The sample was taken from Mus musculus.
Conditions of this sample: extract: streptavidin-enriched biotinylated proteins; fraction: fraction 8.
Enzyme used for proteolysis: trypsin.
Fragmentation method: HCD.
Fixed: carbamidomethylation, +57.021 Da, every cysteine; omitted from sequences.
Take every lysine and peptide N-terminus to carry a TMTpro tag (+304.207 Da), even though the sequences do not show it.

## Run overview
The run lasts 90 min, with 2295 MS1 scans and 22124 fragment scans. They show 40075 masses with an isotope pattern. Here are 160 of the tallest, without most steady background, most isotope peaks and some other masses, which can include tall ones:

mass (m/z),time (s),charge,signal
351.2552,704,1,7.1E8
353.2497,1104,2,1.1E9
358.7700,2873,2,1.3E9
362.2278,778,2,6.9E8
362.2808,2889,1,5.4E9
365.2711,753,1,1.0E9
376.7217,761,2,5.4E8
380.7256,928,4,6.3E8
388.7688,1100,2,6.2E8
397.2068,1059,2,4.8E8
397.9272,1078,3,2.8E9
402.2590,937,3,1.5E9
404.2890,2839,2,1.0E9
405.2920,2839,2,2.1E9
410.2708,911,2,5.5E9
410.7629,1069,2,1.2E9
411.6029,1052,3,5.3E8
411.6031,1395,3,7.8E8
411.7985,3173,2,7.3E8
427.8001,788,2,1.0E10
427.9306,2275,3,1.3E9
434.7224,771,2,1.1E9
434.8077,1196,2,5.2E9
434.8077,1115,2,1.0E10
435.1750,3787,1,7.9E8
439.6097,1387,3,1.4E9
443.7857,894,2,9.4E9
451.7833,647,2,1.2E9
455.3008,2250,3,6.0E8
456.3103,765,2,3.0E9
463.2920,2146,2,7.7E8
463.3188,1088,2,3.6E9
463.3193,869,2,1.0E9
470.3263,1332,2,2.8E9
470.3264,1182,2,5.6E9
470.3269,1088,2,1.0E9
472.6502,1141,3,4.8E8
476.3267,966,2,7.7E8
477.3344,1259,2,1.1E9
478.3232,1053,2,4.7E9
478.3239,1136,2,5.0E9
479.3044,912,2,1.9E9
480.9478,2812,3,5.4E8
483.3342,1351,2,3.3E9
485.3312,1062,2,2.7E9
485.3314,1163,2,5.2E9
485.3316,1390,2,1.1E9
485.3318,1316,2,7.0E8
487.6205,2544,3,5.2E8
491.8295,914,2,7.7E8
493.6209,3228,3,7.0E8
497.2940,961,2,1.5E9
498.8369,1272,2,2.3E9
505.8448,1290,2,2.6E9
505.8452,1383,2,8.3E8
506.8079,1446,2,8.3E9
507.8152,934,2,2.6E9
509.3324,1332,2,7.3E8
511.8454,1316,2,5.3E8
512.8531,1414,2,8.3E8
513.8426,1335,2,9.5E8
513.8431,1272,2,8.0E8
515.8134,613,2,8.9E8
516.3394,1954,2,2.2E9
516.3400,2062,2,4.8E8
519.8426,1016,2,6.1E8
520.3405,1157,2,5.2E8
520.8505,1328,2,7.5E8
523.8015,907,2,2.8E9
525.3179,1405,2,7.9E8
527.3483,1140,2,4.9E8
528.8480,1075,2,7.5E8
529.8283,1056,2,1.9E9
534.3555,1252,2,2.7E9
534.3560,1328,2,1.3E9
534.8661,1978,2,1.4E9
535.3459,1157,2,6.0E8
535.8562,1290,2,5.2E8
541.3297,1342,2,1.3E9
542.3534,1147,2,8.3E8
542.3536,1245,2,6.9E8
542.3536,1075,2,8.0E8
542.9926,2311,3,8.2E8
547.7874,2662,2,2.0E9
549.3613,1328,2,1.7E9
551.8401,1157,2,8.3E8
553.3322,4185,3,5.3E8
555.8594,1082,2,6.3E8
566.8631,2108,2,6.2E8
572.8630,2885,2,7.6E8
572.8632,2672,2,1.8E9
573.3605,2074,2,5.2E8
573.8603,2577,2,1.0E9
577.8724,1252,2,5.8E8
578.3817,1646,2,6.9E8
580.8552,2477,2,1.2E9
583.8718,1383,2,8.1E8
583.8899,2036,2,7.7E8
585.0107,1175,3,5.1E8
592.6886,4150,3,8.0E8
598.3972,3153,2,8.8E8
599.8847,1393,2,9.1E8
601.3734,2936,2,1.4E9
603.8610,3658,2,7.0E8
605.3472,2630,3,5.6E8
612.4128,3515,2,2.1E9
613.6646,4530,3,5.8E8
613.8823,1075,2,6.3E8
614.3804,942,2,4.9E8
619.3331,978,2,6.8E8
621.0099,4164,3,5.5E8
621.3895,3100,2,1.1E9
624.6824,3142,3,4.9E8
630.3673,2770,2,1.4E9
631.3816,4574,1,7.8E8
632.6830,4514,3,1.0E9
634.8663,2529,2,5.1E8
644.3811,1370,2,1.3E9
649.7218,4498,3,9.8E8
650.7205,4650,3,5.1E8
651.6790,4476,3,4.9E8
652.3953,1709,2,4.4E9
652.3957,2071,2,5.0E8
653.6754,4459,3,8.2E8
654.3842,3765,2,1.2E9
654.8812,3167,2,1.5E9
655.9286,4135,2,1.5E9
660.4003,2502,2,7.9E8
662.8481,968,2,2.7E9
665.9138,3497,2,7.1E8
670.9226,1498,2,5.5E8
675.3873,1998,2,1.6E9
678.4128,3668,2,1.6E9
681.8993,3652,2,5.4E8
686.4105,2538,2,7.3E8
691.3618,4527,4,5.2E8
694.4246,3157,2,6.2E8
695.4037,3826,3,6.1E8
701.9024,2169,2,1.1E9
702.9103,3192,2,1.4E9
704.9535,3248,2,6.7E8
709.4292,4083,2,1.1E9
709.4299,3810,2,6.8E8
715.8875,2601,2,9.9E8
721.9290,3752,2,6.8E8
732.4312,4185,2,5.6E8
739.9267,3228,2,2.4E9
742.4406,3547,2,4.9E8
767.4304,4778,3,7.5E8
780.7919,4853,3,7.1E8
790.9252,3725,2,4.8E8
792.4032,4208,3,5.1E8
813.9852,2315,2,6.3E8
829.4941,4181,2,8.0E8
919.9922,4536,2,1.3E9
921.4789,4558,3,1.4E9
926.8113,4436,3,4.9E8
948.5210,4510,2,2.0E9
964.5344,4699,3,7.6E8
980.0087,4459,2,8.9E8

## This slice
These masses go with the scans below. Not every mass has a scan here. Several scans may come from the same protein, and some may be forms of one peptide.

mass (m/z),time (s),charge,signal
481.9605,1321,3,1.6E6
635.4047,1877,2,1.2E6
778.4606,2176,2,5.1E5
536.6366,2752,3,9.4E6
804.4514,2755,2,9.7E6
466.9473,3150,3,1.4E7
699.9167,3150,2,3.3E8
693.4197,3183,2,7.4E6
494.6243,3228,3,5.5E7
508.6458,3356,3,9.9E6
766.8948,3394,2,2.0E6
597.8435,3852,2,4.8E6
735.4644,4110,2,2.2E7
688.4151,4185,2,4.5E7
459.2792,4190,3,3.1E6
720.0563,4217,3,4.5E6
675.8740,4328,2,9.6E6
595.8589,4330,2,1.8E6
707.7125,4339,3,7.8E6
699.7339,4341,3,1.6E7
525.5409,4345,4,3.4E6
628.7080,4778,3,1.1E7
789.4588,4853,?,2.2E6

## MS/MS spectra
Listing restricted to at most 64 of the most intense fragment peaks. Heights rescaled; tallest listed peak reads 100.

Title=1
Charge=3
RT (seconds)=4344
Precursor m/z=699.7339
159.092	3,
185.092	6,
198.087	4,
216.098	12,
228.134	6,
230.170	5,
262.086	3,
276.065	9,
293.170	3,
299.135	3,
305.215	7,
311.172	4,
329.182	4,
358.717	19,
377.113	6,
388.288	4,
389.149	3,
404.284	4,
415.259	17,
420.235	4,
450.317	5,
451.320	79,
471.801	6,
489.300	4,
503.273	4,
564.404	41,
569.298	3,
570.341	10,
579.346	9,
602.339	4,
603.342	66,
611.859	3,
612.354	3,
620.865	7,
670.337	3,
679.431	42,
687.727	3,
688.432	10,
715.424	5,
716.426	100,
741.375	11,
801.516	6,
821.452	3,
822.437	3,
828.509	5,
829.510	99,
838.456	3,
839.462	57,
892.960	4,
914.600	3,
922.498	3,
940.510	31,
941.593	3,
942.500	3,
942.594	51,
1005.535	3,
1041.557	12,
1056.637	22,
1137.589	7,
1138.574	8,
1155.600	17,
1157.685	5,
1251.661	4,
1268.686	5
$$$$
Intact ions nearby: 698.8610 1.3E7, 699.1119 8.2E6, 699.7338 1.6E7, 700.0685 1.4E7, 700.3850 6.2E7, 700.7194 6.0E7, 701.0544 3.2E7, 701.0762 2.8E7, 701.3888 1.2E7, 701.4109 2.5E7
Top candidate: PSNLLLNTTCDLK (leaning); PSNLLINTTCDLK (doubtful)
The I/L forms fit the peaks equally well.
Protein: Mitogen-activated protein kinase 1 (Mapk1, P63085) (or a close relative)
Annotation, taking the likeliest candidate:
| m/z | ion |
|---|---|
| 451.320 | y1 +K |
| 564.404 | y2 +L |
| 679.431 | y3 +D |
| 839.462 | y4 +C |
| 420.235 | y4++ |
| 940.510 | y5 +T |
| 1041.557 | y6 +T |
| 1155.600 | y7 +N |
| 1268.686 | y8 +L |
| 489.300 | b2 +PS |
| 603.342 | b3 +N |
| 716.426 | b4 +L |
| 829.510 | b5 +L |
| 942.594 | b6 +L |
| 1056.637 | b7 +N |
| 1157.685 | b8 +T |
| 821.452 | y4-H2O |
| 822.437 | y4-NH3 |
| 922.498 | y5-H2O |
| 1137.589 | y7-H2O |
| 1138.574 | y7-NH3 |
| 569.298 | y7-H2O++ |
| 1251.661 | y8-NH3 |
| 688.432 | a4 |
| 801.516 | a5 |
| 914.600 | a6 |
| 198.087 | internal-NT-H2O |
| 216.098 | internal-NT |
| 228.134 | internal-NL |
| 262.086 | internal-TC |
| 276.065 | internal-CD |
| 311.172 | internal-LNT-H2O |
| 329.182 | internal-LNT |
| 377.113 | internal-TCD |
| 389.149 | internal-CDL |
| 305.215 | tag ion |

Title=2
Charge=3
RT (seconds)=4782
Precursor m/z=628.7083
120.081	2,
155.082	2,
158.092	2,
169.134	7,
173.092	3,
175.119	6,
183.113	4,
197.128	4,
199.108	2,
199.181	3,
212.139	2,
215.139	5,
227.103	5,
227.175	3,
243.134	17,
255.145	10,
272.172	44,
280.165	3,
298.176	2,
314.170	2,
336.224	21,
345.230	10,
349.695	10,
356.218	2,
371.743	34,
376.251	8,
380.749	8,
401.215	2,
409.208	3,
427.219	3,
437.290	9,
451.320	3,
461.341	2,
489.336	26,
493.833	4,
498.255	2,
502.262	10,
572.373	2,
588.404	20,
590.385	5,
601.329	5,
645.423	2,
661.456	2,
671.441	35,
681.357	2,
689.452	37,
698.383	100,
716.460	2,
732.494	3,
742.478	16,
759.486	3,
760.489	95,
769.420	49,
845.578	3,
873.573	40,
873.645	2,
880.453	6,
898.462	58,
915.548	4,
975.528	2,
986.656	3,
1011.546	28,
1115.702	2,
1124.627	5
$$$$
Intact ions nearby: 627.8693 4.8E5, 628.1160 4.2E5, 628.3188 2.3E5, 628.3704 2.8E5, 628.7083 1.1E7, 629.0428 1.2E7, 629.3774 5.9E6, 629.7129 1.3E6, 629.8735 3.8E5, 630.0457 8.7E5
Top candidate: ALVTAILEAPVTEPR (confident)
Protein: Vacuolar protein sorting-associated protein 52 homolog (Vps52, Q8C754)
Annotation:
| m/z | ion |
|---|---|
| 175.119 | y1 +R |
| 272.172 | y2 +P |
| 401.215 | y3 +E |
| 502.262 | y4 +T |
| 601.329 | y5 +V |
| 698.383 | y6 +P |
| 349.695 | y6++ |
| 769.420 | y7 +A |
| 898.462 | y8 +E |
| 1011.546 | y9 +L |
| 1124.627 | y10 +I |
| 376.251 | b1 +A |
| 489.336 | b2 +L |
| 588.404 | b3 +V |
| 689.452 | b4 +T |
| 760.489 | b5 +A |
| 873.573 | b6 +I |
| 986.656 | b7 +L |
| 1115.702 | b8 +E |
| 158.092 | y1-NH3 |
| 255.145 | y2-NH3 |
| 681.357 | y6-NH3 |
| 880.453 | y8-H2O |
| 671.441 | b4-H2O |
| 742.478 | b5-H2O |
| 461.341 | a2 |
| 661.456 | a4 |
| 732.494 | a5 |
| 845.578 | a6 |
| 155.082 | internal-TA-H2O |
| 169.134 | internal-PV-CO |
| 173.092 | internal-TA |
| 197.128 | internal-PV |
| 199.108 | internal-EP-CO |
| 199.181 | internal-IL-CO |
| 215.139 | internal-LE-CO |
| 227.103 | internal-EP |
| 227.175 | internal-IL |
| 243.134 | internal-LE |
| 280.165 | internal-PVT-H2O |
| 298.176 | internal-PVT |
| 314.170 | internal-LEA |
| 356.218 | internal-ILE |
| 427.219 | internal-PVTE |

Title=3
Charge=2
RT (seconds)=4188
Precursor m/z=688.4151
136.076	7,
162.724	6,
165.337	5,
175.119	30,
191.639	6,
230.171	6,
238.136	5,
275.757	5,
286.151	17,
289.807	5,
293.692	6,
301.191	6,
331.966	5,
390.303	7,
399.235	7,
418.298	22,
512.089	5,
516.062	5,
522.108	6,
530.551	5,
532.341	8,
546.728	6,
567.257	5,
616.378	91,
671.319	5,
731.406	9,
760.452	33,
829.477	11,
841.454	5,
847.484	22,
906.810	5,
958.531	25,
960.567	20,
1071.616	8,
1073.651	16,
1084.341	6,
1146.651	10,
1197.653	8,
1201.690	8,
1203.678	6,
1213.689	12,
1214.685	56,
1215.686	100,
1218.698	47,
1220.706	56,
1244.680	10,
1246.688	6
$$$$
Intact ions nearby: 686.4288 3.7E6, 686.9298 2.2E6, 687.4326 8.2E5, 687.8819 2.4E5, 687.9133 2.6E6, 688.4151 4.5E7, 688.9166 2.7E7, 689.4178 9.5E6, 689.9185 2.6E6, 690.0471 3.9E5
Top candidate: LNIDSIIQR (confident)
Protein: Serine/threonine-protein phosphatase PP1-gamma catalytic subunit (Ppp1cc, P63087)
Annotation:
| m/z | ion |
|---|---|
| 175.119 | y1 +R |
| 616.378 | y5 |
| 731.406 | y6 +D |
| 958.531 | y8 +NI |
| 418.298 | b1 +L |
| 532.341 | b2 +N |
| 760.452 | b4 +ID |
| 847.484 | b5 +S |
| 960.567 | b6 +I |
| 1073.651 | b7 +I |
| 286.151 | y2-NH3 |
| 399.235 | y3-NH3 |
| 829.477 | b5-H2O |
| 390.303 | a1 |

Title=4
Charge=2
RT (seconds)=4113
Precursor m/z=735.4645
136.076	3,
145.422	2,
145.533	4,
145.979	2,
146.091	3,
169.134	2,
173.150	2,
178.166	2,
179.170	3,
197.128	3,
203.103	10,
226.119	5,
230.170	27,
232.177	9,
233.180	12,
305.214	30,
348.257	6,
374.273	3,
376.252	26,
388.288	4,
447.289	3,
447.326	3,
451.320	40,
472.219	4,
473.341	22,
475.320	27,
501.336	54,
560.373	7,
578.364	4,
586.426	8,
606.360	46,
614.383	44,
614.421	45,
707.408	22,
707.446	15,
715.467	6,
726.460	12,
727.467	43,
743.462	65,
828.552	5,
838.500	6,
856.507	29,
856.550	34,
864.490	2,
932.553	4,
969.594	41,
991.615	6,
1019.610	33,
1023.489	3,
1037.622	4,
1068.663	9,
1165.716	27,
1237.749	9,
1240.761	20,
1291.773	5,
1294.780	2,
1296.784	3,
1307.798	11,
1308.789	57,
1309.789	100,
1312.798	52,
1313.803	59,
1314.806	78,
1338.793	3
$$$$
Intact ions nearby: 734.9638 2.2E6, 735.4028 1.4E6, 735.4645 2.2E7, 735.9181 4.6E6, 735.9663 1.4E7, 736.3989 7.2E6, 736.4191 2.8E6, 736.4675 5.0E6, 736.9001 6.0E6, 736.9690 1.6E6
Top candidate: PVIELYK (confident)
Protein: Adenylate kinase 4, mitochondrial (Ak4, Q9WUR9)
Annotation:
| m/z | ion |
|---|---|
| 451.320 | y1 +K |
| 614.383 | y2 +Y |
| 727.467 | y3 +L |
| 856.507 | y4 +E |
| 969.594 | y5 +I |
| 1068.663 | y6 +V |
| 501.336 | b2 +PV |
| 614.421 | b3 +I |
| 743.462 | b4 +E |
| 856.550 | b5 +L |
| 1019.610 | b6 +Y |
| 838.500 | y4-H2O |
| 374.273 | a1 |
| 473.341 | a2 |
| 586.426 | a3 |
| 715.467 | a4 |
| 828.552 | a5 |
| 991.615 | a6 |
| 726.460 | p-H2O++ |
| 136.076 | immonium Y |
| 305.214 | tag ion |

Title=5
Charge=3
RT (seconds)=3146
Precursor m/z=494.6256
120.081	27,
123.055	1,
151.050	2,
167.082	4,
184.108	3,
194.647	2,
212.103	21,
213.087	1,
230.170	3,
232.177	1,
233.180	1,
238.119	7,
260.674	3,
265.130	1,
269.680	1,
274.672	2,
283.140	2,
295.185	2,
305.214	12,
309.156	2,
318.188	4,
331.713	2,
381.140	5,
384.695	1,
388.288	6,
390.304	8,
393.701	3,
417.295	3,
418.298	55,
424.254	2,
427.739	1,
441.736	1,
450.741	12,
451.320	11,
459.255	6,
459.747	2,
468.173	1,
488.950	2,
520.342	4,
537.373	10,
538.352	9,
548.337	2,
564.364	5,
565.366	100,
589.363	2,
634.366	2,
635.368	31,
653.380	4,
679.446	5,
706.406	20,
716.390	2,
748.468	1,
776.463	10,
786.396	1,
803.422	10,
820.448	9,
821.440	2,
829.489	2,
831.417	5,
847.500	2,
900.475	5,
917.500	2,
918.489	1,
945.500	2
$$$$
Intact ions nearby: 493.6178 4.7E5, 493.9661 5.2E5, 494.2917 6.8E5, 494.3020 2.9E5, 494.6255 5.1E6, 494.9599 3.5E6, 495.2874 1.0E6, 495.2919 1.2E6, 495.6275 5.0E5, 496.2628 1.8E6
Top candidate: LFPNAD[Dehydrated]SK (fairly confident)
Protein: Mitogen-activated protein kinase 1 (Mapk1, P63085)
Annotation:
| m/z | ion |
|---|---|
| 451.320 | y1 +K |
| 538.352 | y2 +S |
| 269.680 | y2++ |
| 635.368 | y3 +D[Dehydrated] |
| 318.188 | y3++ |
| 706.406 | y4 +A |
| 820.448 | y5 +N |
| 917.500 | y6 +P |
| 459.255 | y6++ |
| 418.298 | b1 +L |
| 565.366 | b2 +F |
| 776.463 | b4 +PN |
| 847.500 | b5 +A |
| 520.342 | y2-H2O |
| 260.674 | y2-H2O++ |
| 803.422 | y5-NH3 |
| 900.475 | y6-NH3 |
| 450.741 | y6-NH3++ |
| 829.489 | b5-H2O |
| 390.304 | a1 |
| 537.373 | a2 |
| 748.468 | a4 |
| 488.950 | p-NH3+++ |
| 184.108 | internal-PN-CO |
| 212.103 | internal-PN |
| 283.140 | internal-PNA |
| 120.081 | immonium F |
| 305.214 | tag ion |

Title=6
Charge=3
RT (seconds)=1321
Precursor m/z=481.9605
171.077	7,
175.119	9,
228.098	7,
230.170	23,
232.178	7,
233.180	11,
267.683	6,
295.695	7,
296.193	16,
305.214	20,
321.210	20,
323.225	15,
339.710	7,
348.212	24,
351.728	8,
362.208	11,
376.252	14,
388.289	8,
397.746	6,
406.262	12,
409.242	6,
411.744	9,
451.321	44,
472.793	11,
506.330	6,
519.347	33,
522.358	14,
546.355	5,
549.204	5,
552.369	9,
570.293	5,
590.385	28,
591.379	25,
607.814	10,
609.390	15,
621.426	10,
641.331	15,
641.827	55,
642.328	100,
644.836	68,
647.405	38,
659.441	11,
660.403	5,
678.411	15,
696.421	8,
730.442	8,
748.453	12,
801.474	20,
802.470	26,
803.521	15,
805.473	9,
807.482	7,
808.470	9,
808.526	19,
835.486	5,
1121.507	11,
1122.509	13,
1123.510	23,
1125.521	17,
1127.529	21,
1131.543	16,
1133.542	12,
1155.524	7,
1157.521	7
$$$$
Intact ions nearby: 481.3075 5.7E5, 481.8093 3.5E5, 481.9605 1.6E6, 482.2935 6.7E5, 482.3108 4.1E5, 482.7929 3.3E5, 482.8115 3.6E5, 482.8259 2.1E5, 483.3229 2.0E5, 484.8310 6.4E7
Top candidate: TIAGTSGTK (confident)
Protein: Unconventional myosin-XVIIIa (Myo18a, Q9JMH9)
Annotation:
| m/z | ion |
|---|---|
| 451.321 | y1 +K |
| 552.369 | y2 +T |
| 609.390 | y3 +G |
| 696.421 | y4 +S |
| 406.262 | b1 +T |
| 519.347 | b2 +I |
| 590.385 | b3 +A |
| 647.405 | b4 +G |
| 748.453 | b5 +T |
| 835.486 | b6 +S |
| 267.683 | y2-H2O++ |
| 591.379 | y3-H2O |
| 296.193 | y3-H2O++ |
| 678.411 | y4-H2O |
| 339.710 | y4-H2O++ |
| 730.442 | b5-H2O |
| 305.214 | tag ion |

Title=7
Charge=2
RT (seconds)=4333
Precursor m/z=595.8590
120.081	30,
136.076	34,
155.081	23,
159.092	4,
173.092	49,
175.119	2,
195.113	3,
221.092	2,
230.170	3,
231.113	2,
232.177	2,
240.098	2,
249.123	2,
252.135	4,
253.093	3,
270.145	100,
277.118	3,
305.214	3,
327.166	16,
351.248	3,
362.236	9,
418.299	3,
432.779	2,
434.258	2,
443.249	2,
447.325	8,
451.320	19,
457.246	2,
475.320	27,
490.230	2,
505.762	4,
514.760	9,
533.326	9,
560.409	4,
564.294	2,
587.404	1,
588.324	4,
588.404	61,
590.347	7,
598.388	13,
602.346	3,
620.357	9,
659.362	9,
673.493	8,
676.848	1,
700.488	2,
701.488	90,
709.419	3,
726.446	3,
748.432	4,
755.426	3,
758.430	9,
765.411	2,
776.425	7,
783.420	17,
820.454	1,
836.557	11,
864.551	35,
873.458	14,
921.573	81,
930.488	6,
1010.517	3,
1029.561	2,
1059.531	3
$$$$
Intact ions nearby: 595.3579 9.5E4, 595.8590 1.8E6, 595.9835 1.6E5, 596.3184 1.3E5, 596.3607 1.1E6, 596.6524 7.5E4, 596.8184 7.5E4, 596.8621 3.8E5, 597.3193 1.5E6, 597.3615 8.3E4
Top candidate: GILLYGPPG (fairly confident); GLLLYGPPG (doubtful)
The I/L forms fit the peaks equally well.
Protein: Vesicle-fusing ATPase (Nsf, P46460) (or a close relative)
Annotation, taking the likeliest candidate:
| m/z | ion |
|---|---|
| 173.092 | y2 +PG |
| 270.145 | y3 +P |
| 327.166 | y4 +G |
| 490.230 | y5 +Y |
| 362.236 | b1 +G |
| 475.320 | b2 +I |
| 588.404 | b3 +L |
| 701.488 | b4 +L |
| 864.551 | b5 +Y |
| 921.573 | b6 +G |
| 155.081 | y2-H2O |
| 252.135 | y3-H2O |
| 447.325 | a2 |
| 560.409 | a3 |
| 673.493 | a4 |
| 836.557 | a5 |
| 195.113 | internal-PP |
| 221.092 | internal-YG |
| 136.076 | immonium Y |
| 305.214 | tag ion |

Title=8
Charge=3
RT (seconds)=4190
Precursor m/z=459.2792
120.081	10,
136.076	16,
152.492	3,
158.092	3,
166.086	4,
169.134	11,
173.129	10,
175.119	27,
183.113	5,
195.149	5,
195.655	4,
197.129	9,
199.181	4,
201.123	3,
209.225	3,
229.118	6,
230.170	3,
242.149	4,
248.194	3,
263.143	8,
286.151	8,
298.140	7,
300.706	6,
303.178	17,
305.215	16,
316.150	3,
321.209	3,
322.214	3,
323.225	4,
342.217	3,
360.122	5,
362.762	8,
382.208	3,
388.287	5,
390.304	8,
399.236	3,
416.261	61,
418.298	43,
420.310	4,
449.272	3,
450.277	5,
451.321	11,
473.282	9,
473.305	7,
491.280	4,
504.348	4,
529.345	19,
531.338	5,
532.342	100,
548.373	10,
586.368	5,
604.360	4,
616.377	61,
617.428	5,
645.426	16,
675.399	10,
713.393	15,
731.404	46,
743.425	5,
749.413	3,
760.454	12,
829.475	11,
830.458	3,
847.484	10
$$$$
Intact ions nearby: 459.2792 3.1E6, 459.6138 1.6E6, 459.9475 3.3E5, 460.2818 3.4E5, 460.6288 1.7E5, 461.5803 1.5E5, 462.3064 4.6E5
Same neutral mass as scan 3, at another charge and at about the same time. Recurring here: scan 3's b1, b2, b4, b5, y1, y5 and y6.
Top candidate: LNIDSIIQR (confident)
Protein: Serine/threonine-protein phosphatase PP1-gamma catalytic subunit (Ppp1cc, P63087)
Annotation:
| m/z | ion |
|---|---|
| 175.119 | y1 +R |
| 303.178 | y2 +Q |
| 416.261 | y3 +I |
| 529.345 | y4 +I |
| 616.377 | y5 +S |
| 731.404 | y6 +D |
| 418.298 | b1 +L |
| 532.342 | b2 +N |
| 645.426 | b3 +I |
| 760.454 | b4 +D |
| 847.484 | b5 +S |
| 158.092 | y1-NH3 |
| 286.151 | y2-NH3 |
| 399.236 | y3-NH3 |
| 713.393 | y6-H2O |
| 743.425 | b4-NH3 |
| 829.475 | b5-H2O |
| 830.458 | b5-NH3 |
| 390.304 | a1 |
| 504.348 | a2 |
| 617.428 | a3 |
| 173.129 | internal-SI-CO |
| 183.113 | internal-SI-H2O |
| 201.123 | internal-SI |
| 229.118 | internal-ID |
| 242.149 | internal-IQ |
| 298.140 | internal-IDS-H2O |
| 316.150 | internal-IDS |
| 305.215 | tag ion |

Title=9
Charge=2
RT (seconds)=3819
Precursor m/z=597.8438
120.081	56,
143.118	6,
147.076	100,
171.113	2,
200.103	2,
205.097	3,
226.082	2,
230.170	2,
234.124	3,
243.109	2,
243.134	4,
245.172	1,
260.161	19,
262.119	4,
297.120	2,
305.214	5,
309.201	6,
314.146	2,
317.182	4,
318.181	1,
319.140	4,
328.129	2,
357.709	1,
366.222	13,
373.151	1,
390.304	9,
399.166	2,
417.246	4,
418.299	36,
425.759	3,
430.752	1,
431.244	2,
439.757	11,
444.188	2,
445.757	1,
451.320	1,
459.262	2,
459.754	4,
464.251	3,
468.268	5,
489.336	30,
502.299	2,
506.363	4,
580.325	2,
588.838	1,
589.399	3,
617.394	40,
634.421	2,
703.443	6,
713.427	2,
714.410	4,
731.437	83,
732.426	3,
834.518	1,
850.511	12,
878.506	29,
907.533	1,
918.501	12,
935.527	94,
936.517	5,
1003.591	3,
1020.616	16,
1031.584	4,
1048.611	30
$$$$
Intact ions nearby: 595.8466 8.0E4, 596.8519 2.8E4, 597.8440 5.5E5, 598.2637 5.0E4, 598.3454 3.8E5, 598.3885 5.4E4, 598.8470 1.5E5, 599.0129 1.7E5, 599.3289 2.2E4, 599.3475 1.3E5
Top candidate: IAQNFGLQ (confident)
Protein: Adenylate kinase 4, mitochondrial (Ak4, Q9WUR9)
Annotation:
| m/z | ion |
|---|---|
| 147.076 | y1 +Q |
| 260.161 | y2 +L |
| 317.182 | y3 +G |
| 464.251 | y4 +F |
| 418.299 | b1 +I |
| 489.336 | b2 +A |
| 617.394 | b3 +Q |
| 731.437 | b4 +N |
| 878.506 | b5 +F |
| 935.527 | b6 +G |
| 1048.611 | b7 +L |
| 243.134 | y2-NH3 |
| 713.427 | b4-H2O |
| 714.410 | b4-NH3 |
| 918.501 | b6-NH3 |
| 1031.584 | b7-NH3 |
| 390.304 | a1 |
| 589.399 | a3 |
| 703.443 | a4 |
| 850.511 | a5 |
| 907.533 | a6 |
| 1020.616 | a7 |
| 588.838 | p-H2O++ |
| 143.118 | internal-GL-CO |
| 171.113 | internal-GL |
| 200.103 | internal-AQ |
| 205.097 | internal-FG |
| 234.124 | internal-NF-CO |
| 243.109 | internal-QN |
| 262.119 | internal-NF |
| 314.146 | internal-AQN |
| 318.181 | internal-FGL |
| 319.140 | internal-NFG |
| 120.081 | immonium F |
| 305.214 | tag ion |

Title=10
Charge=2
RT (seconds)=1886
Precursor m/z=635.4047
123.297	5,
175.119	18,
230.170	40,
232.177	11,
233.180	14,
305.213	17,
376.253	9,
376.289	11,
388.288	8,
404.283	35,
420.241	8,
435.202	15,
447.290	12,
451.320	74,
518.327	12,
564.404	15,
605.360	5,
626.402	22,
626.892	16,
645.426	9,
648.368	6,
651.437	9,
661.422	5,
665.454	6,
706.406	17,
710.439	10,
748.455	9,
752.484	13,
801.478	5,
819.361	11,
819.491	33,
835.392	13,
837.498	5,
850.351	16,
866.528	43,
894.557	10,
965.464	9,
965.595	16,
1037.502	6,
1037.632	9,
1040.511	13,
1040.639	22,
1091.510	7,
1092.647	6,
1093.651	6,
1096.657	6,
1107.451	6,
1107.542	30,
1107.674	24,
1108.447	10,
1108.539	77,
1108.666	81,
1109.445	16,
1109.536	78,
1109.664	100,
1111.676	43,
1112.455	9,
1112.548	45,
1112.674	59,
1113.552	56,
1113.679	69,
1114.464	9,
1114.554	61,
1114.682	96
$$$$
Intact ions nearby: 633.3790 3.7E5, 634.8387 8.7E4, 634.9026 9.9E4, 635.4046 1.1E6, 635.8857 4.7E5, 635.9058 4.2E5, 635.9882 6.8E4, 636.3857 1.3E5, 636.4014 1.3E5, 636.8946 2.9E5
Top candidate: AALTSAK (fairly confident)
Protein: Receptor for retinol uptake STRA6 (Stra6, O70491)
Annotation:
| m/z | ion |
|---|---|
| 451.320 | y1 +K |
| 710.439 | y4 +TSA |
| 894.557 | y6 +AL |
| 376.253 | b1 +A |
| 447.290 | b2 +A |
| 661.422 | b4 +LT |
| 748.455 | b5 +S |
| 819.491 | b6 +A |
| 801.478 | b6-H2O |
| 626.402 | p-H2O++ |
| 626.892 | p-NH3++ |
| 305.213 | tag ion |

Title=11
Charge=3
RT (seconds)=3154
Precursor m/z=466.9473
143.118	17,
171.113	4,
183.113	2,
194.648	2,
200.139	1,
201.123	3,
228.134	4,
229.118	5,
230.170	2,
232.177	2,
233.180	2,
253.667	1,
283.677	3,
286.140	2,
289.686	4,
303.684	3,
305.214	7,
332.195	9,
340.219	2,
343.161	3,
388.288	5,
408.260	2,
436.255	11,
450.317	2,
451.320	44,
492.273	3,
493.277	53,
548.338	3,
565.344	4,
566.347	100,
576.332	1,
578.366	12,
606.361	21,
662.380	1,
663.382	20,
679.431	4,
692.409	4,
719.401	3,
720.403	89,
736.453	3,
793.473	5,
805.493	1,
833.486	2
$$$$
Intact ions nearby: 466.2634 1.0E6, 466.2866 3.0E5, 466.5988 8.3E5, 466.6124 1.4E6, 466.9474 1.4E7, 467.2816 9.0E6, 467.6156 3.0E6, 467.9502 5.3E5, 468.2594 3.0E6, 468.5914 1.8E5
Top candidate: MGIGGLDK (confident)
Protein: Vesicle-fusing ATPase (Nsf, P46460)
Annotation:
| m/z | ion |
|---|---|
| 451.320 | y1 +K |
| 566.347 | y2 +D |
| 283.677 | y2++ |
| 679.431 | y3 +L |
| 340.219 | y3++ |
| 736.453 | y4 +G |
| 793.473 | y5 +G |
| 436.255 | b1 +M |
| 493.277 | b2 +G |
| 606.361 | b3 +I |
| 663.382 | b4 +G |
| 720.403 | b5 +G |
| 833.486 | b6 +L |
| 548.338 | y2-H2O |
| 408.260 | a1 |
| 578.366 | a3 |
| 692.409 | a5 |
| 805.493 | a6 |
| 143.118 | internal-GI-CO |
| 171.113 | internal-GI |
| 201.123 | internal-LD-CO |
| 228.134 | internal-GIG |
| 229.118 | internal-LD |
| 286.140 | internal-GLD |
| 343.161 | internal-GGLD |
| 305.214 | tag ion |

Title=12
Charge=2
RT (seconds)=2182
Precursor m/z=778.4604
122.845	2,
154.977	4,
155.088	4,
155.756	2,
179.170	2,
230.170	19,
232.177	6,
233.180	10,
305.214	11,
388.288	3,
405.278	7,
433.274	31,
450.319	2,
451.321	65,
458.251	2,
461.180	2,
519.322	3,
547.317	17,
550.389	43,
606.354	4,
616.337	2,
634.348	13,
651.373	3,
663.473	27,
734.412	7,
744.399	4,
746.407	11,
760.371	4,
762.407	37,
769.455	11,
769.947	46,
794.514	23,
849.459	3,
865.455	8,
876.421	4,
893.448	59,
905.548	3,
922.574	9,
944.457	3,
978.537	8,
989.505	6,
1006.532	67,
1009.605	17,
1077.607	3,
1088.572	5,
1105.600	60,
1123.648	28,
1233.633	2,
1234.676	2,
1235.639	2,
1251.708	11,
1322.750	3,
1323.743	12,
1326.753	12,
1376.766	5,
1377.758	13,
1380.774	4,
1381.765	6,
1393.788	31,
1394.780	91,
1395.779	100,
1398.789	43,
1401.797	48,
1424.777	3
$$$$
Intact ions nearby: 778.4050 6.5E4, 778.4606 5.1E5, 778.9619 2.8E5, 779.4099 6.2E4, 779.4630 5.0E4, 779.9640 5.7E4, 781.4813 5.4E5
Top candidate: QNSQMIVK (confident)
Protein: Unconventional myosin-XVIIIa (Myo18a, Q9JMH9)
Annotation:
| m/z | ion |
|---|---|
| 451.321 | y1 +K |
| 550.389 | y2 +V |
| 663.473 | y3 +I |
| 794.514 | y4 +M |
| 922.574 | y5 +Q |
| 1009.605 | y6 +S |
| 1123.648 | y7 +N |
| 433.274 | b1 +Q |
| 547.317 | b2 +N |
| 634.348 | b3 +S |
| 762.407 | b4 +Q |
| 893.448 | b5 +M |
| 1006.532 | b6 +I |
| 1105.600 | b7 +V |
| 905.548 | y5-NH3 |
| 616.337 | b3-H2O |
| 744.399 | b4-H2O |
| 876.421 | b5-NH3 |
| 989.505 | b6-NH3 |
| 1088.572 | b7-NH3 |
| 405.278 | a1 |
| 519.322 | a2 |
| 606.354 | a3 |
| 734.412 | a4 |
| 865.455 | a5 |
| 978.537 | a6 |
| 1077.607 | a7 |
| 769.455 | p-H2O++ |
| 769.947 | p-NH3++ |
| 461.180 | internal-NSQM |
| 305.214 | tag ion |

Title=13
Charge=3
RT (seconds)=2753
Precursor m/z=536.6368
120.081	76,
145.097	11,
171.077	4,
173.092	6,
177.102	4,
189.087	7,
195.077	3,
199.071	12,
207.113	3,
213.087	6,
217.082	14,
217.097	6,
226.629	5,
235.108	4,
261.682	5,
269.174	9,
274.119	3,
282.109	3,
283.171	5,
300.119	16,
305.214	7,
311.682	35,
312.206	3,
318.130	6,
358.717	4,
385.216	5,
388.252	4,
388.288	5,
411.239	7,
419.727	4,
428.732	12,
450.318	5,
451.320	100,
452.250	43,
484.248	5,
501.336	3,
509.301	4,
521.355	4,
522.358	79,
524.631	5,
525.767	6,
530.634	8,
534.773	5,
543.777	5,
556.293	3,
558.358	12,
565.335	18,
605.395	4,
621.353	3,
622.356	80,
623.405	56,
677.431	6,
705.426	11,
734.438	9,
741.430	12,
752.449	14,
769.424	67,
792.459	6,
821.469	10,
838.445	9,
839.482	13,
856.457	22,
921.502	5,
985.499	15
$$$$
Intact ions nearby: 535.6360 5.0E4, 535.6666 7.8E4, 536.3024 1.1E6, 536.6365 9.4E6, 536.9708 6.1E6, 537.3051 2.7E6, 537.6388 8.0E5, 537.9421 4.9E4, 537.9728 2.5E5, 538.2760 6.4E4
Top candidate: M[Oxidation]IGFSETAK (confident)
Protein: Vesicle-fusing ATPase (Nsf, P46460)
Annotation:
| m/z | ion |
|---|---|
| 451.320 | y1 +K |
| 522.358 | y2 +A |
| 261.682 | y2++ |
| 623.405 | y3 +T |
| 312.206 | y3++ |
| 752.449 | y4 +E |
| 839.482 | y5 +S |
| 452.250 | b1 +M[Oxidation] |
| 565.335 | b2 +I |
| 622.356 | b3 +G |
| 769.424 | b4 +F |
| 856.457 | b5 +S |
| 985.499 | b6 +E |
| 605.395 | y3-H2O |
| 734.438 | y4-H2O |
| 821.469 | y5-H2O |
| 411.239 | y5-H2O++ |
| 501.336 | b2-CH4SO |
| 558.358 | b3-CH4SO |
| 705.426 | b4-CH4SO |
| 792.459 | b5-CH4SO |
| 838.445 | b5-H2O |
| 921.502 | b6-CH4SO |
| 741.430 | a4 |
| 530.634 | p-H2O+++ |
| 145.097 | internal-TA-CO |
| 173.092 | internal-TA |
| 189.087 | internal-SE-CO |
| 199.071 | internal-SE-H2O |
| 207.113 | internal-FS-CO |
| 217.082 | internal-SE |
| 217.097 | internal-FS-H2O |
| 235.108 | internal-FS |
| 300.119 | internal-SET-H2O |
| 318.130 | internal-SET |
| 120.081 | immonium F |
| 305.214 | tag ion |

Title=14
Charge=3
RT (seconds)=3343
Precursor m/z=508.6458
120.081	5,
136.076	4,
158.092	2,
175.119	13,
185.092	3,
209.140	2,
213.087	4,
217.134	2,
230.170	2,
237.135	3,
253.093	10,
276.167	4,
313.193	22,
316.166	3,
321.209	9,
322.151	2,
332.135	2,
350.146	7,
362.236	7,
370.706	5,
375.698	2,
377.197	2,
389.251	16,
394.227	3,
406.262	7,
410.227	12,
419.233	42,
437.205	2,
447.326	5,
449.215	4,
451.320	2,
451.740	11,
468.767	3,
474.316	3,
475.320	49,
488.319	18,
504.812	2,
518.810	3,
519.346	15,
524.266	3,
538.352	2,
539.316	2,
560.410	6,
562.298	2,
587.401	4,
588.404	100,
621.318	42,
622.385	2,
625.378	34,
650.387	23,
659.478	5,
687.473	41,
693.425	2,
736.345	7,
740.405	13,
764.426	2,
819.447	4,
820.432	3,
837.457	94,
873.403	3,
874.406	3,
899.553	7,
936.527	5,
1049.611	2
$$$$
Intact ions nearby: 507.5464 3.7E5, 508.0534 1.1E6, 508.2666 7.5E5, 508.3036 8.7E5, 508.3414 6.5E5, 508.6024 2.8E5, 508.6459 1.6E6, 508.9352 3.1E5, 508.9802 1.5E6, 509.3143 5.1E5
Top candidate: GLLVPDHVITR (confident)
Protein: Adenylate kinase 4, mitochondrial (Ak4, Q9WUR9)
Annotation:
| m/z | ion |
|---|---|
| 175.119 | y1 +R |
| 276.167 | y2 +T |
| 389.251 | y3 +I |
| 488.319 | y4 +V |
| 625.378 | y5 +H |
| 313.193 | y5++ |
| 740.405 | y6 +D |
| 370.706 | y6++ |
| 837.457 | y7 +P |
| 419.233 | y7++ |
| 936.527 | y8 +V |
| 468.767 | y8++ |
| 1049.611 | y9 +L |
| 362.236 | b1 +G |
| 475.320 | b2 +L |
| 588.404 | b3 +L |
| 687.473 | b4 +V |
| 899.553 | b6 +PD |
| 518.810 | b7++ +H |
| 158.092 | y1-NH3 |
| 819.447 | y7-H2O |
| 820.432 | y7-NH3 |
| 410.227 | y7-H2O++ |
| 447.326 | a2 |
| 560.410 | a3 |
| 659.478 | a4 |
| 185.092 | internal-PD-CO |
| 209.140 | internal-HV-CO |
| 213.087 | internal-PD |
| 237.135 | internal-HV |
| 253.093 | internal-DH |
| 350.146 | internal-PDH |
| 449.215 | internal-VPDH |
| 562.298 | internal-PDHVI |

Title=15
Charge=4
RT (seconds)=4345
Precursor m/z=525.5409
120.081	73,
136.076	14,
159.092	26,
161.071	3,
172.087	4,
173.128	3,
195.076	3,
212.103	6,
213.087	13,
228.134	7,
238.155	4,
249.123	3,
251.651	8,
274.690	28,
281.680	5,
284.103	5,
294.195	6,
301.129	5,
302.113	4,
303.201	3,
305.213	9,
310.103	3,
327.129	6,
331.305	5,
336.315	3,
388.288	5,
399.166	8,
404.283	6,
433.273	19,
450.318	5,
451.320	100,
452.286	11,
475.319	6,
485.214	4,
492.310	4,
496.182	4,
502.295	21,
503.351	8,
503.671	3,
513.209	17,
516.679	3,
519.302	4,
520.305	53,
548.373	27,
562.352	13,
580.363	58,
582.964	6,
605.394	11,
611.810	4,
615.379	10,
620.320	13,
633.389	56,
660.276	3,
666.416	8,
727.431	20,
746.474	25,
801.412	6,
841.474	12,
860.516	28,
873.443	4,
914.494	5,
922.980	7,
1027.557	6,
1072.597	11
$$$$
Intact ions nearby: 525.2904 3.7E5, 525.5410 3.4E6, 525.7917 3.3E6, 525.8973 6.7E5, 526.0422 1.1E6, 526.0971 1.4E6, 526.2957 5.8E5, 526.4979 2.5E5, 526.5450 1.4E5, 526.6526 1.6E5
Top candidate: QSIINPDWNFEK (confident)
Protein: Vesicle-fusing ATPase (Nsf, P46460)
Annotation:
| m/z | ion |
|---|---|
| 451.320 | y1 +K |
| 580.363 | y2 +E |
| 727.431 | y3 +F |
| 841.474 | y4 +N |
| 1027.557 | y5 +W |
| 620.320 | y7++ +PD |
| 433.273 | b1 +Q |
| 520.305 | b2 +S |
| 633.389 | b3 +I |
| 746.474 | b4 +I |
| 860.516 | b5 +N |
| 1072.597 | b7 +PD |
| 562.352 | y2-H2O |
| 281.680 | y2-H2O++ |
| 611.810 | y7-NH3++ |
| 502.295 | b2-H2O |
| 615.379 | b3-H2O |
| 492.310 | a2 |
| 605.394 | a3 |
| 212.103 | internal-NP |
| 213.087 | internal-PD |
| 228.134 | internal-IN |
| 301.129 | internal-WN |
| 302.113 | internal-DW |
| 327.129 | internal-NPD |
| 399.166 | internal-PDW |
| 513.209 | internal-NPDW |
| 660.276 | internal-PDWNF |
| 120.081 | immonium F |
| 159.092 | immonium W |
| 305.213 | tag ion |

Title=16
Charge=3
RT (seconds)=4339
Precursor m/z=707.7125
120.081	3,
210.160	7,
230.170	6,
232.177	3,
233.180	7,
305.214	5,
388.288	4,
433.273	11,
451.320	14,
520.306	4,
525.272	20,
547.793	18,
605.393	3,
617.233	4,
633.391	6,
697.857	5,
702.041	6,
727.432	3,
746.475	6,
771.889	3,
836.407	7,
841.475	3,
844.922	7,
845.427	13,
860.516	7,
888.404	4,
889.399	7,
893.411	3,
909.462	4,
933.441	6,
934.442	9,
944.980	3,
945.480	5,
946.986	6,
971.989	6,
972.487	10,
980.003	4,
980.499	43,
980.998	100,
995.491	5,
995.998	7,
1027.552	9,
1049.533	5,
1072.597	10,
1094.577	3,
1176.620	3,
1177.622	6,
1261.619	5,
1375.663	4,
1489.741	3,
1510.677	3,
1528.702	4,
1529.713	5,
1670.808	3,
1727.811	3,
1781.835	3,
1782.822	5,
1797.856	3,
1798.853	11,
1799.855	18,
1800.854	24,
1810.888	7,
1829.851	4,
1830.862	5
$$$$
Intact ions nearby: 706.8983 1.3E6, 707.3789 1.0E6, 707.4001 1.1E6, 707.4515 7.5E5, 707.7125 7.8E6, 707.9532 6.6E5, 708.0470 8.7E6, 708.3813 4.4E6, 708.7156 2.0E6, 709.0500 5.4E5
Compared with scan 15, this peptide measures about 21.98 Da heavier. Recurring here: that scan's b2, b3, b4, b5, y1, y3, y4 and y5. Moved by the same mass: scan 15's b7 to 1094.577.
Top candidate: QSIINPDWNFEK, carrying a sodium ion in place of a proton (+21.982 Da) at an undetermined site (fairly confident)
Protein: Vesicle-fusing ATPase (Nsf, P46460)
Annotation:
| m/z | ion |
|---|---|
| 451.320 | y1 +K |
| 727.432 | y3 +FE |
| 841.475 | y4 +N |
| 1027.552 | y5 +W |
| 1261.619 | y7 +PD[Cation:Na] |
| 1375.663 | y8 +N |
| 433.273 | b1 +Q |
| 520.306 | b2 +S |
| 633.391 | b3 +I |
| 746.475 | b4 +I |
| 860.516 | b5 +N |
| 1094.577 | b7 +PD[Cation:Na] |
| 1670.808 | b11 |
| 605.393 | a3 |
| 702.041 | p-NH3+++ |
| 120.081 | immonium F |
| 305.214 | tag ion |

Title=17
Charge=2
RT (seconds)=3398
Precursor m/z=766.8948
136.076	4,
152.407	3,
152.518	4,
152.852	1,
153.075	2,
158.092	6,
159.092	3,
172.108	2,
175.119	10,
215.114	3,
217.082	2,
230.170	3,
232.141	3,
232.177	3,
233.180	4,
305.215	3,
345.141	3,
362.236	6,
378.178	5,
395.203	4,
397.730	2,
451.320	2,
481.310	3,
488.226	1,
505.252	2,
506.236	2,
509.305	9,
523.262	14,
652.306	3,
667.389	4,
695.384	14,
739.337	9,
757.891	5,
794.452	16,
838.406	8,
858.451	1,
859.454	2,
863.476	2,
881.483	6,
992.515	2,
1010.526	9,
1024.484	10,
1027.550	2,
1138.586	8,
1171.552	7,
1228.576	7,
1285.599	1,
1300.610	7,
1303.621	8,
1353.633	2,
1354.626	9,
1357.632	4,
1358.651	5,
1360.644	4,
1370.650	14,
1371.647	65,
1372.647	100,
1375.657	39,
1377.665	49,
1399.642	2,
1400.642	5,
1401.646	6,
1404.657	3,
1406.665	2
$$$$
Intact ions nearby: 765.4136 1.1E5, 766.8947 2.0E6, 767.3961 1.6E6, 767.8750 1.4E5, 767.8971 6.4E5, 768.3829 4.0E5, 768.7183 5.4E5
Top candidate: GFWVSEQYGR (confident)
Protein: 5'(3')-deoxyribonucleotidase, mitochondrial (Nt5m, Q8VCE6)
Annotation:
| m/z | ion |
|---|---|
| 175.119 | y1 +R |
| 232.141 | y2 +G |
| 395.203 | y3 +Y |
| 523.262 | y4 +Q |
| 652.306 | y5 +E |
| 739.337 | y6 +S |
| 838.406 | y7 +V |
| 1024.484 | y8 +W |
| 1171.552 | y9 +F |
| 362.236 | b1 +G |
| 509.305 | b2 +F |
| 695.384 | b3 +W |
| 794.452 | b4 +V |
| 881.483 | b5 +S |
| 1010.526 | b6 +E |
| 1138.586 | b7 +Q |
| 158.092 | y1-NH3 |
| 215.114 | y2-NH3 |
| 378.178 | y3-NH3 |
| 505.252 | y4-H2O |
| 506.236 | y4-NH3 |
| 863.476 | b5-H2O |
| 992.515 | b6-H2O |
| 481.310 | a2 |
| 667.389 | a3 |
| 757.891 | p-H2O++ |
| 345.141 | internal-SEQ |
| 136.076 | immonium Y |
| 159.092 | immonium W |
| 305.215 | tag ion |

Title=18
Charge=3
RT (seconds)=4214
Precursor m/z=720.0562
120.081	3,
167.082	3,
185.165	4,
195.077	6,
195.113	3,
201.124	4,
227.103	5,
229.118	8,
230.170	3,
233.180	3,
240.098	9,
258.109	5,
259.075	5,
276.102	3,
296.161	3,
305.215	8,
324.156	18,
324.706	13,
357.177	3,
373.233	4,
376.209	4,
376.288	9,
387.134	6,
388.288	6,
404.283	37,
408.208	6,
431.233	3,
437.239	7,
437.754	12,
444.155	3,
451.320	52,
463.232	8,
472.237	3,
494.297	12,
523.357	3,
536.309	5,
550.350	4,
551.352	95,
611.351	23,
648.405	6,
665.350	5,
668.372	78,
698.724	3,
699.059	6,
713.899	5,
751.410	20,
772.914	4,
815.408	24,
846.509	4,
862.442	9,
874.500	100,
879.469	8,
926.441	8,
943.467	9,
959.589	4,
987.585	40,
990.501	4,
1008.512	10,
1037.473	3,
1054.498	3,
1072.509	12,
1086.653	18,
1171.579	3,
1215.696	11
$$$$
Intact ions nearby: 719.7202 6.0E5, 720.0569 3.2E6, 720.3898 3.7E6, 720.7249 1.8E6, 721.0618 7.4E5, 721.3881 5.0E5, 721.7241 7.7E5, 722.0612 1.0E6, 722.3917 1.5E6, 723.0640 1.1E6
Top candidate: VFPPEIVEQM[Oxidation]GCK (confident)
Protein: Vesicle-fusing ATPase (Nsf, P46460)
Annotation:
| m/z | ion |
|---|---|
| 451.320 | y1 +K |
| 611.351 | y2 +C |
| 668.372 | y3 +G |
| 815.408 | y4 +M[Oxidation] |
| 408.208 | y4++ |
| 943.467 | y5 +Q |
| 472.237 | y5++ |
| 1072.509 | y6 +E |
| 1171.579 | y7 +V |
| 404.283 | b1 +V |
| 551.352 | b2 +F |
| 648.405 | b3 +P |
| 874.500 | b5 +PE |
| 987.585 | b6 +I |
| 1086.653 | b7 +V |
| 1215.696 | b8 +E |
| 751.410 | y4-CH4SO |
| 376.209 | y4-CH4SO++ |
| 879.469 | y5-CH4SO |
| 926.441 | y5-NH3 |
| 1008.512 | y6-CH4SO |
| 1054.498 | y6-H2O |
| 376.288 | a1 |
| 523.357 | a2 |
| 846.509 | a5 |
| 959.589 | a6 |
| 698.724 | p-CH4SO+++ |
| 195.113 | internal-PP |
| 201.124 | internal-VE-CO |
| 227.103 | internal-PE |
| 229.118 | internal-VE |
| 240.098 | internal-EQ-H2O |
| 258.109 | internal-EQ |
| 276.102 | internal-QM[Oxidation] |
| 324.156 | internal-PPE |
| 357.177 | internal-VEQ |
| 437.239 | internal-PPEI |
| 536.309 | internal-PPEIV |
| 665.350 | internal-PPEIVE |
| 120.081 | immonium F |
| 305.215 | tag ion |
| 699.059 | p-CH4SO+++ isotope |

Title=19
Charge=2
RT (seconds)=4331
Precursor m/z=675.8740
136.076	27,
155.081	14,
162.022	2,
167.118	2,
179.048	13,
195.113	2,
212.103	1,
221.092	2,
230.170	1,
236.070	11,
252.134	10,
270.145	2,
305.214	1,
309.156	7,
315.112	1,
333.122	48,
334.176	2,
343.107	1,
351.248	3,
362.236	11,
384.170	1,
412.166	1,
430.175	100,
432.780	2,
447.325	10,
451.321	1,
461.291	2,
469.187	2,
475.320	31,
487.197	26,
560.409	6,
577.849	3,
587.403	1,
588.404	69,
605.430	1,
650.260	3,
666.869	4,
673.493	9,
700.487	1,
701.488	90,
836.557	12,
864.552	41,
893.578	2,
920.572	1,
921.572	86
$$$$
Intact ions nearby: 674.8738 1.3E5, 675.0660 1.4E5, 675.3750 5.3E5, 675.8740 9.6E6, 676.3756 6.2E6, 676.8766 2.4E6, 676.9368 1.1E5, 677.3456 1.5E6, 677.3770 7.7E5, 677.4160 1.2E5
Relative to scan 7, the neutral mass is about 160.03 Da heavier. Recurring here: scan 7's b1, b2, b3, b4, b5 and b6. Shifted by that mass: that scan's y2 to 333.122 (y3 here), y3 to 430.175 (y4 here), y4 to 487.197 (y5 here), y5 to 650.260 (y6 here).
Top candidate: GILLYGPPGC (fairly confident); GLLLYGPPGC (doubtful)
The I/L forms fit the peaks equally well.
Protein: Vesicle-fusing ATPase (Nsf, P46460) (or a close relative)
Annotation, taking the likeliest candidate:
| m/z | ion |
|---|---|
| 179.048 | y1 +C |
| 236.070 | y2 +G |
| 333.122 | y3 +P |
| 430.175 | y4 +P |
| 487.197 | y5 +G |
| 650.260 | y6 +Y |
| 362.236 | b1 +G |
| 475.320 | b2 +I |
| 588.404 | b3 +L |
| 701.488 | b4 +L |
| 864.552 | b5 +Y |
| 921.572 | b6 +G |
| 315.112 | y3-H2O |
| 412.166 | y4-H2O |
| 447.325 | a2 |
| 560.409 | a3 |
| 673.493 | a4 |
| 836.557 | a5 |
| 893.578 | a6 |
| 666.869 | p-H2O++ |
| 155.081 | internal-GP |
| 167.118 | internal-PP-CO |
| 195.113 | internal-PP |
| 221.092 | internal-YG |
| 252.134 | internal-GPP |
| 309.156 | internal-GPPG |
| 334.176 | internal-LYG |
| 136.076 | immonium Y |
| 305.214 | tag ion |

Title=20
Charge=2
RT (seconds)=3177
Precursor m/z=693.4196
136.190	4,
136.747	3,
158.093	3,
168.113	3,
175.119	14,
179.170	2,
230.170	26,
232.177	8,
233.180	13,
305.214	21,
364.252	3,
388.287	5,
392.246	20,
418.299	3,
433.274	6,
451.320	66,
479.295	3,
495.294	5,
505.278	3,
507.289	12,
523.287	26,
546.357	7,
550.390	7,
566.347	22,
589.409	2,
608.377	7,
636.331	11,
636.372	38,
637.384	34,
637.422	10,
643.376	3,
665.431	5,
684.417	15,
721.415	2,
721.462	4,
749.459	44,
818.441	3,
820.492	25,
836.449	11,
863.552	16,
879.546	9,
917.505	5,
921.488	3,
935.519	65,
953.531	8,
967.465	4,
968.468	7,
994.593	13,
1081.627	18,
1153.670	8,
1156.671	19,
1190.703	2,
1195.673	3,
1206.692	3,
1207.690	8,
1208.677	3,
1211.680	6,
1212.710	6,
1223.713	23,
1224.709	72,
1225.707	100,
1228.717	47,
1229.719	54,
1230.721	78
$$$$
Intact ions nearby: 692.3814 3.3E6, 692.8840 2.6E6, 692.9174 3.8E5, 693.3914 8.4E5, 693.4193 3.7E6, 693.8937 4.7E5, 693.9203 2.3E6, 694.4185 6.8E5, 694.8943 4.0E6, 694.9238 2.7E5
Top candidate: SMLLADK (confident)
Protein: Mitochondrial import receptor subunit TOM70 (Tomm70, Q9CZW5)
Annotation:
| m/z | ion |
|---|---|
| 451.320 | y1 +K |
| 566.347 | y2 +D |
| 637.384 | y3 +A |
| 863.552 | y5 +LL |
| 994.593 | y6 +M |
| 392.246 | b1 +S |
| 523.287 | b2 +M |
| 636.372 | b3 +L |
| 749.459 | b4 +L |
| 820.492 | b5 +A |
| 935.519 | b6 +D |
| 505.278 | b2-H2O |
| 917.505 | b6-H2O |
| 364.252 | a1 |
| 495.294 | a2 |
| 608.377 | a3 |
| 721.462 | a4 |
| 684.417 | p-H2O++ |
| 305.214 | tag ion |

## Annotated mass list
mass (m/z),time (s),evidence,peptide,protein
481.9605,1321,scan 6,TIAGTSGTK,Myo18a
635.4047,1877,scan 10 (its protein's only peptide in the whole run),AALTSAK,Stra6 (rests on one peptide)
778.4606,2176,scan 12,QNSQMIVK,Myo18a
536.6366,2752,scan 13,M[Oxidation]IGFSETAK,Nsf
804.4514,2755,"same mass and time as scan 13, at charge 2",M[Oxidation]IGFSETAK,Nsf
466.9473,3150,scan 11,MGIGGLDK,Nsf
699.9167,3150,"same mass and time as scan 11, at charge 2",MGIGGLDK,Nsf
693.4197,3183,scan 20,SMLLADK,Tomm70
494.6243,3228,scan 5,LFPNAD[Dehydrated]SK,Mapk1
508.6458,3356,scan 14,GLLVPDHVITR,Ak4
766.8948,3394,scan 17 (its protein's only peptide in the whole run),GFWVSEQYGR,Nt5m (rests on one peptide)
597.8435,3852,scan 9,IAQNFGLQ,Ak4
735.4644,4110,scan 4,PVIELYK,Ak4
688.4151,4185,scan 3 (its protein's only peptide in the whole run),LNIDSIIQR,Ppp1cc (rests on one peptide)
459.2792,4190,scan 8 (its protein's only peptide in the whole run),LNIDSIIQR,Ppp1cc (rests on one peptide)
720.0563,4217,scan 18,VFPPEIVEQM[Oxidation]GCK,Nsf
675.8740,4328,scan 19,GILLYGPPGC,Nsf (or a close relative)
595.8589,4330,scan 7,GILLYGPPG,Nsf (or a close relative)
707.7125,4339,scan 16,QSIINPDWNFEK with a sodium ion in place of a proton (+21.982 Da) (unlocalised),Nsf
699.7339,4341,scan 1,PSNLLLNTTCDLK (I or L uncertain),Mapk1 (or a close relative)
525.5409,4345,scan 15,QSIINPDWNFEK,Nsf
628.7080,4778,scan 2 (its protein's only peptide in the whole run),ALVTAILEAPVTEPR,Vps52 (rests on one peptide)
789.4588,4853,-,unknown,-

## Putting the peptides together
- Scans 1 and 5: 2 peptides of Mitogen-activated protein kinase 1 (Mapk1, P63085). These scans cover residues 150-162 and 276-283 of its 358 residues. 1 of the peptides could also come from a close relative.
- Scans 4, 9 and 14: 3 peptides of Adenylate kinase 4, mitochondrial (Ak4, Q9WUR9). These scans cover residues 25-32, 61-71 and 180-186 of its 223 residues.
- Scans 6 and 12: 2 peptides of Unconventional myosin-XVIIIa (Myo18a, Q9JMH9). These scans cover residues 130-137 and 517-525 of its 2050 residues.
- Scans 7, 11, 13, 15, 16, 18 and 19: 6 peptides of Vesicle-fusing ATPase (Nsf, P46460). These scans cover residues 206-225, 239-251, 255-264 and 573-581 of its 744 residues. 2 of the peptides could also come from a close relative.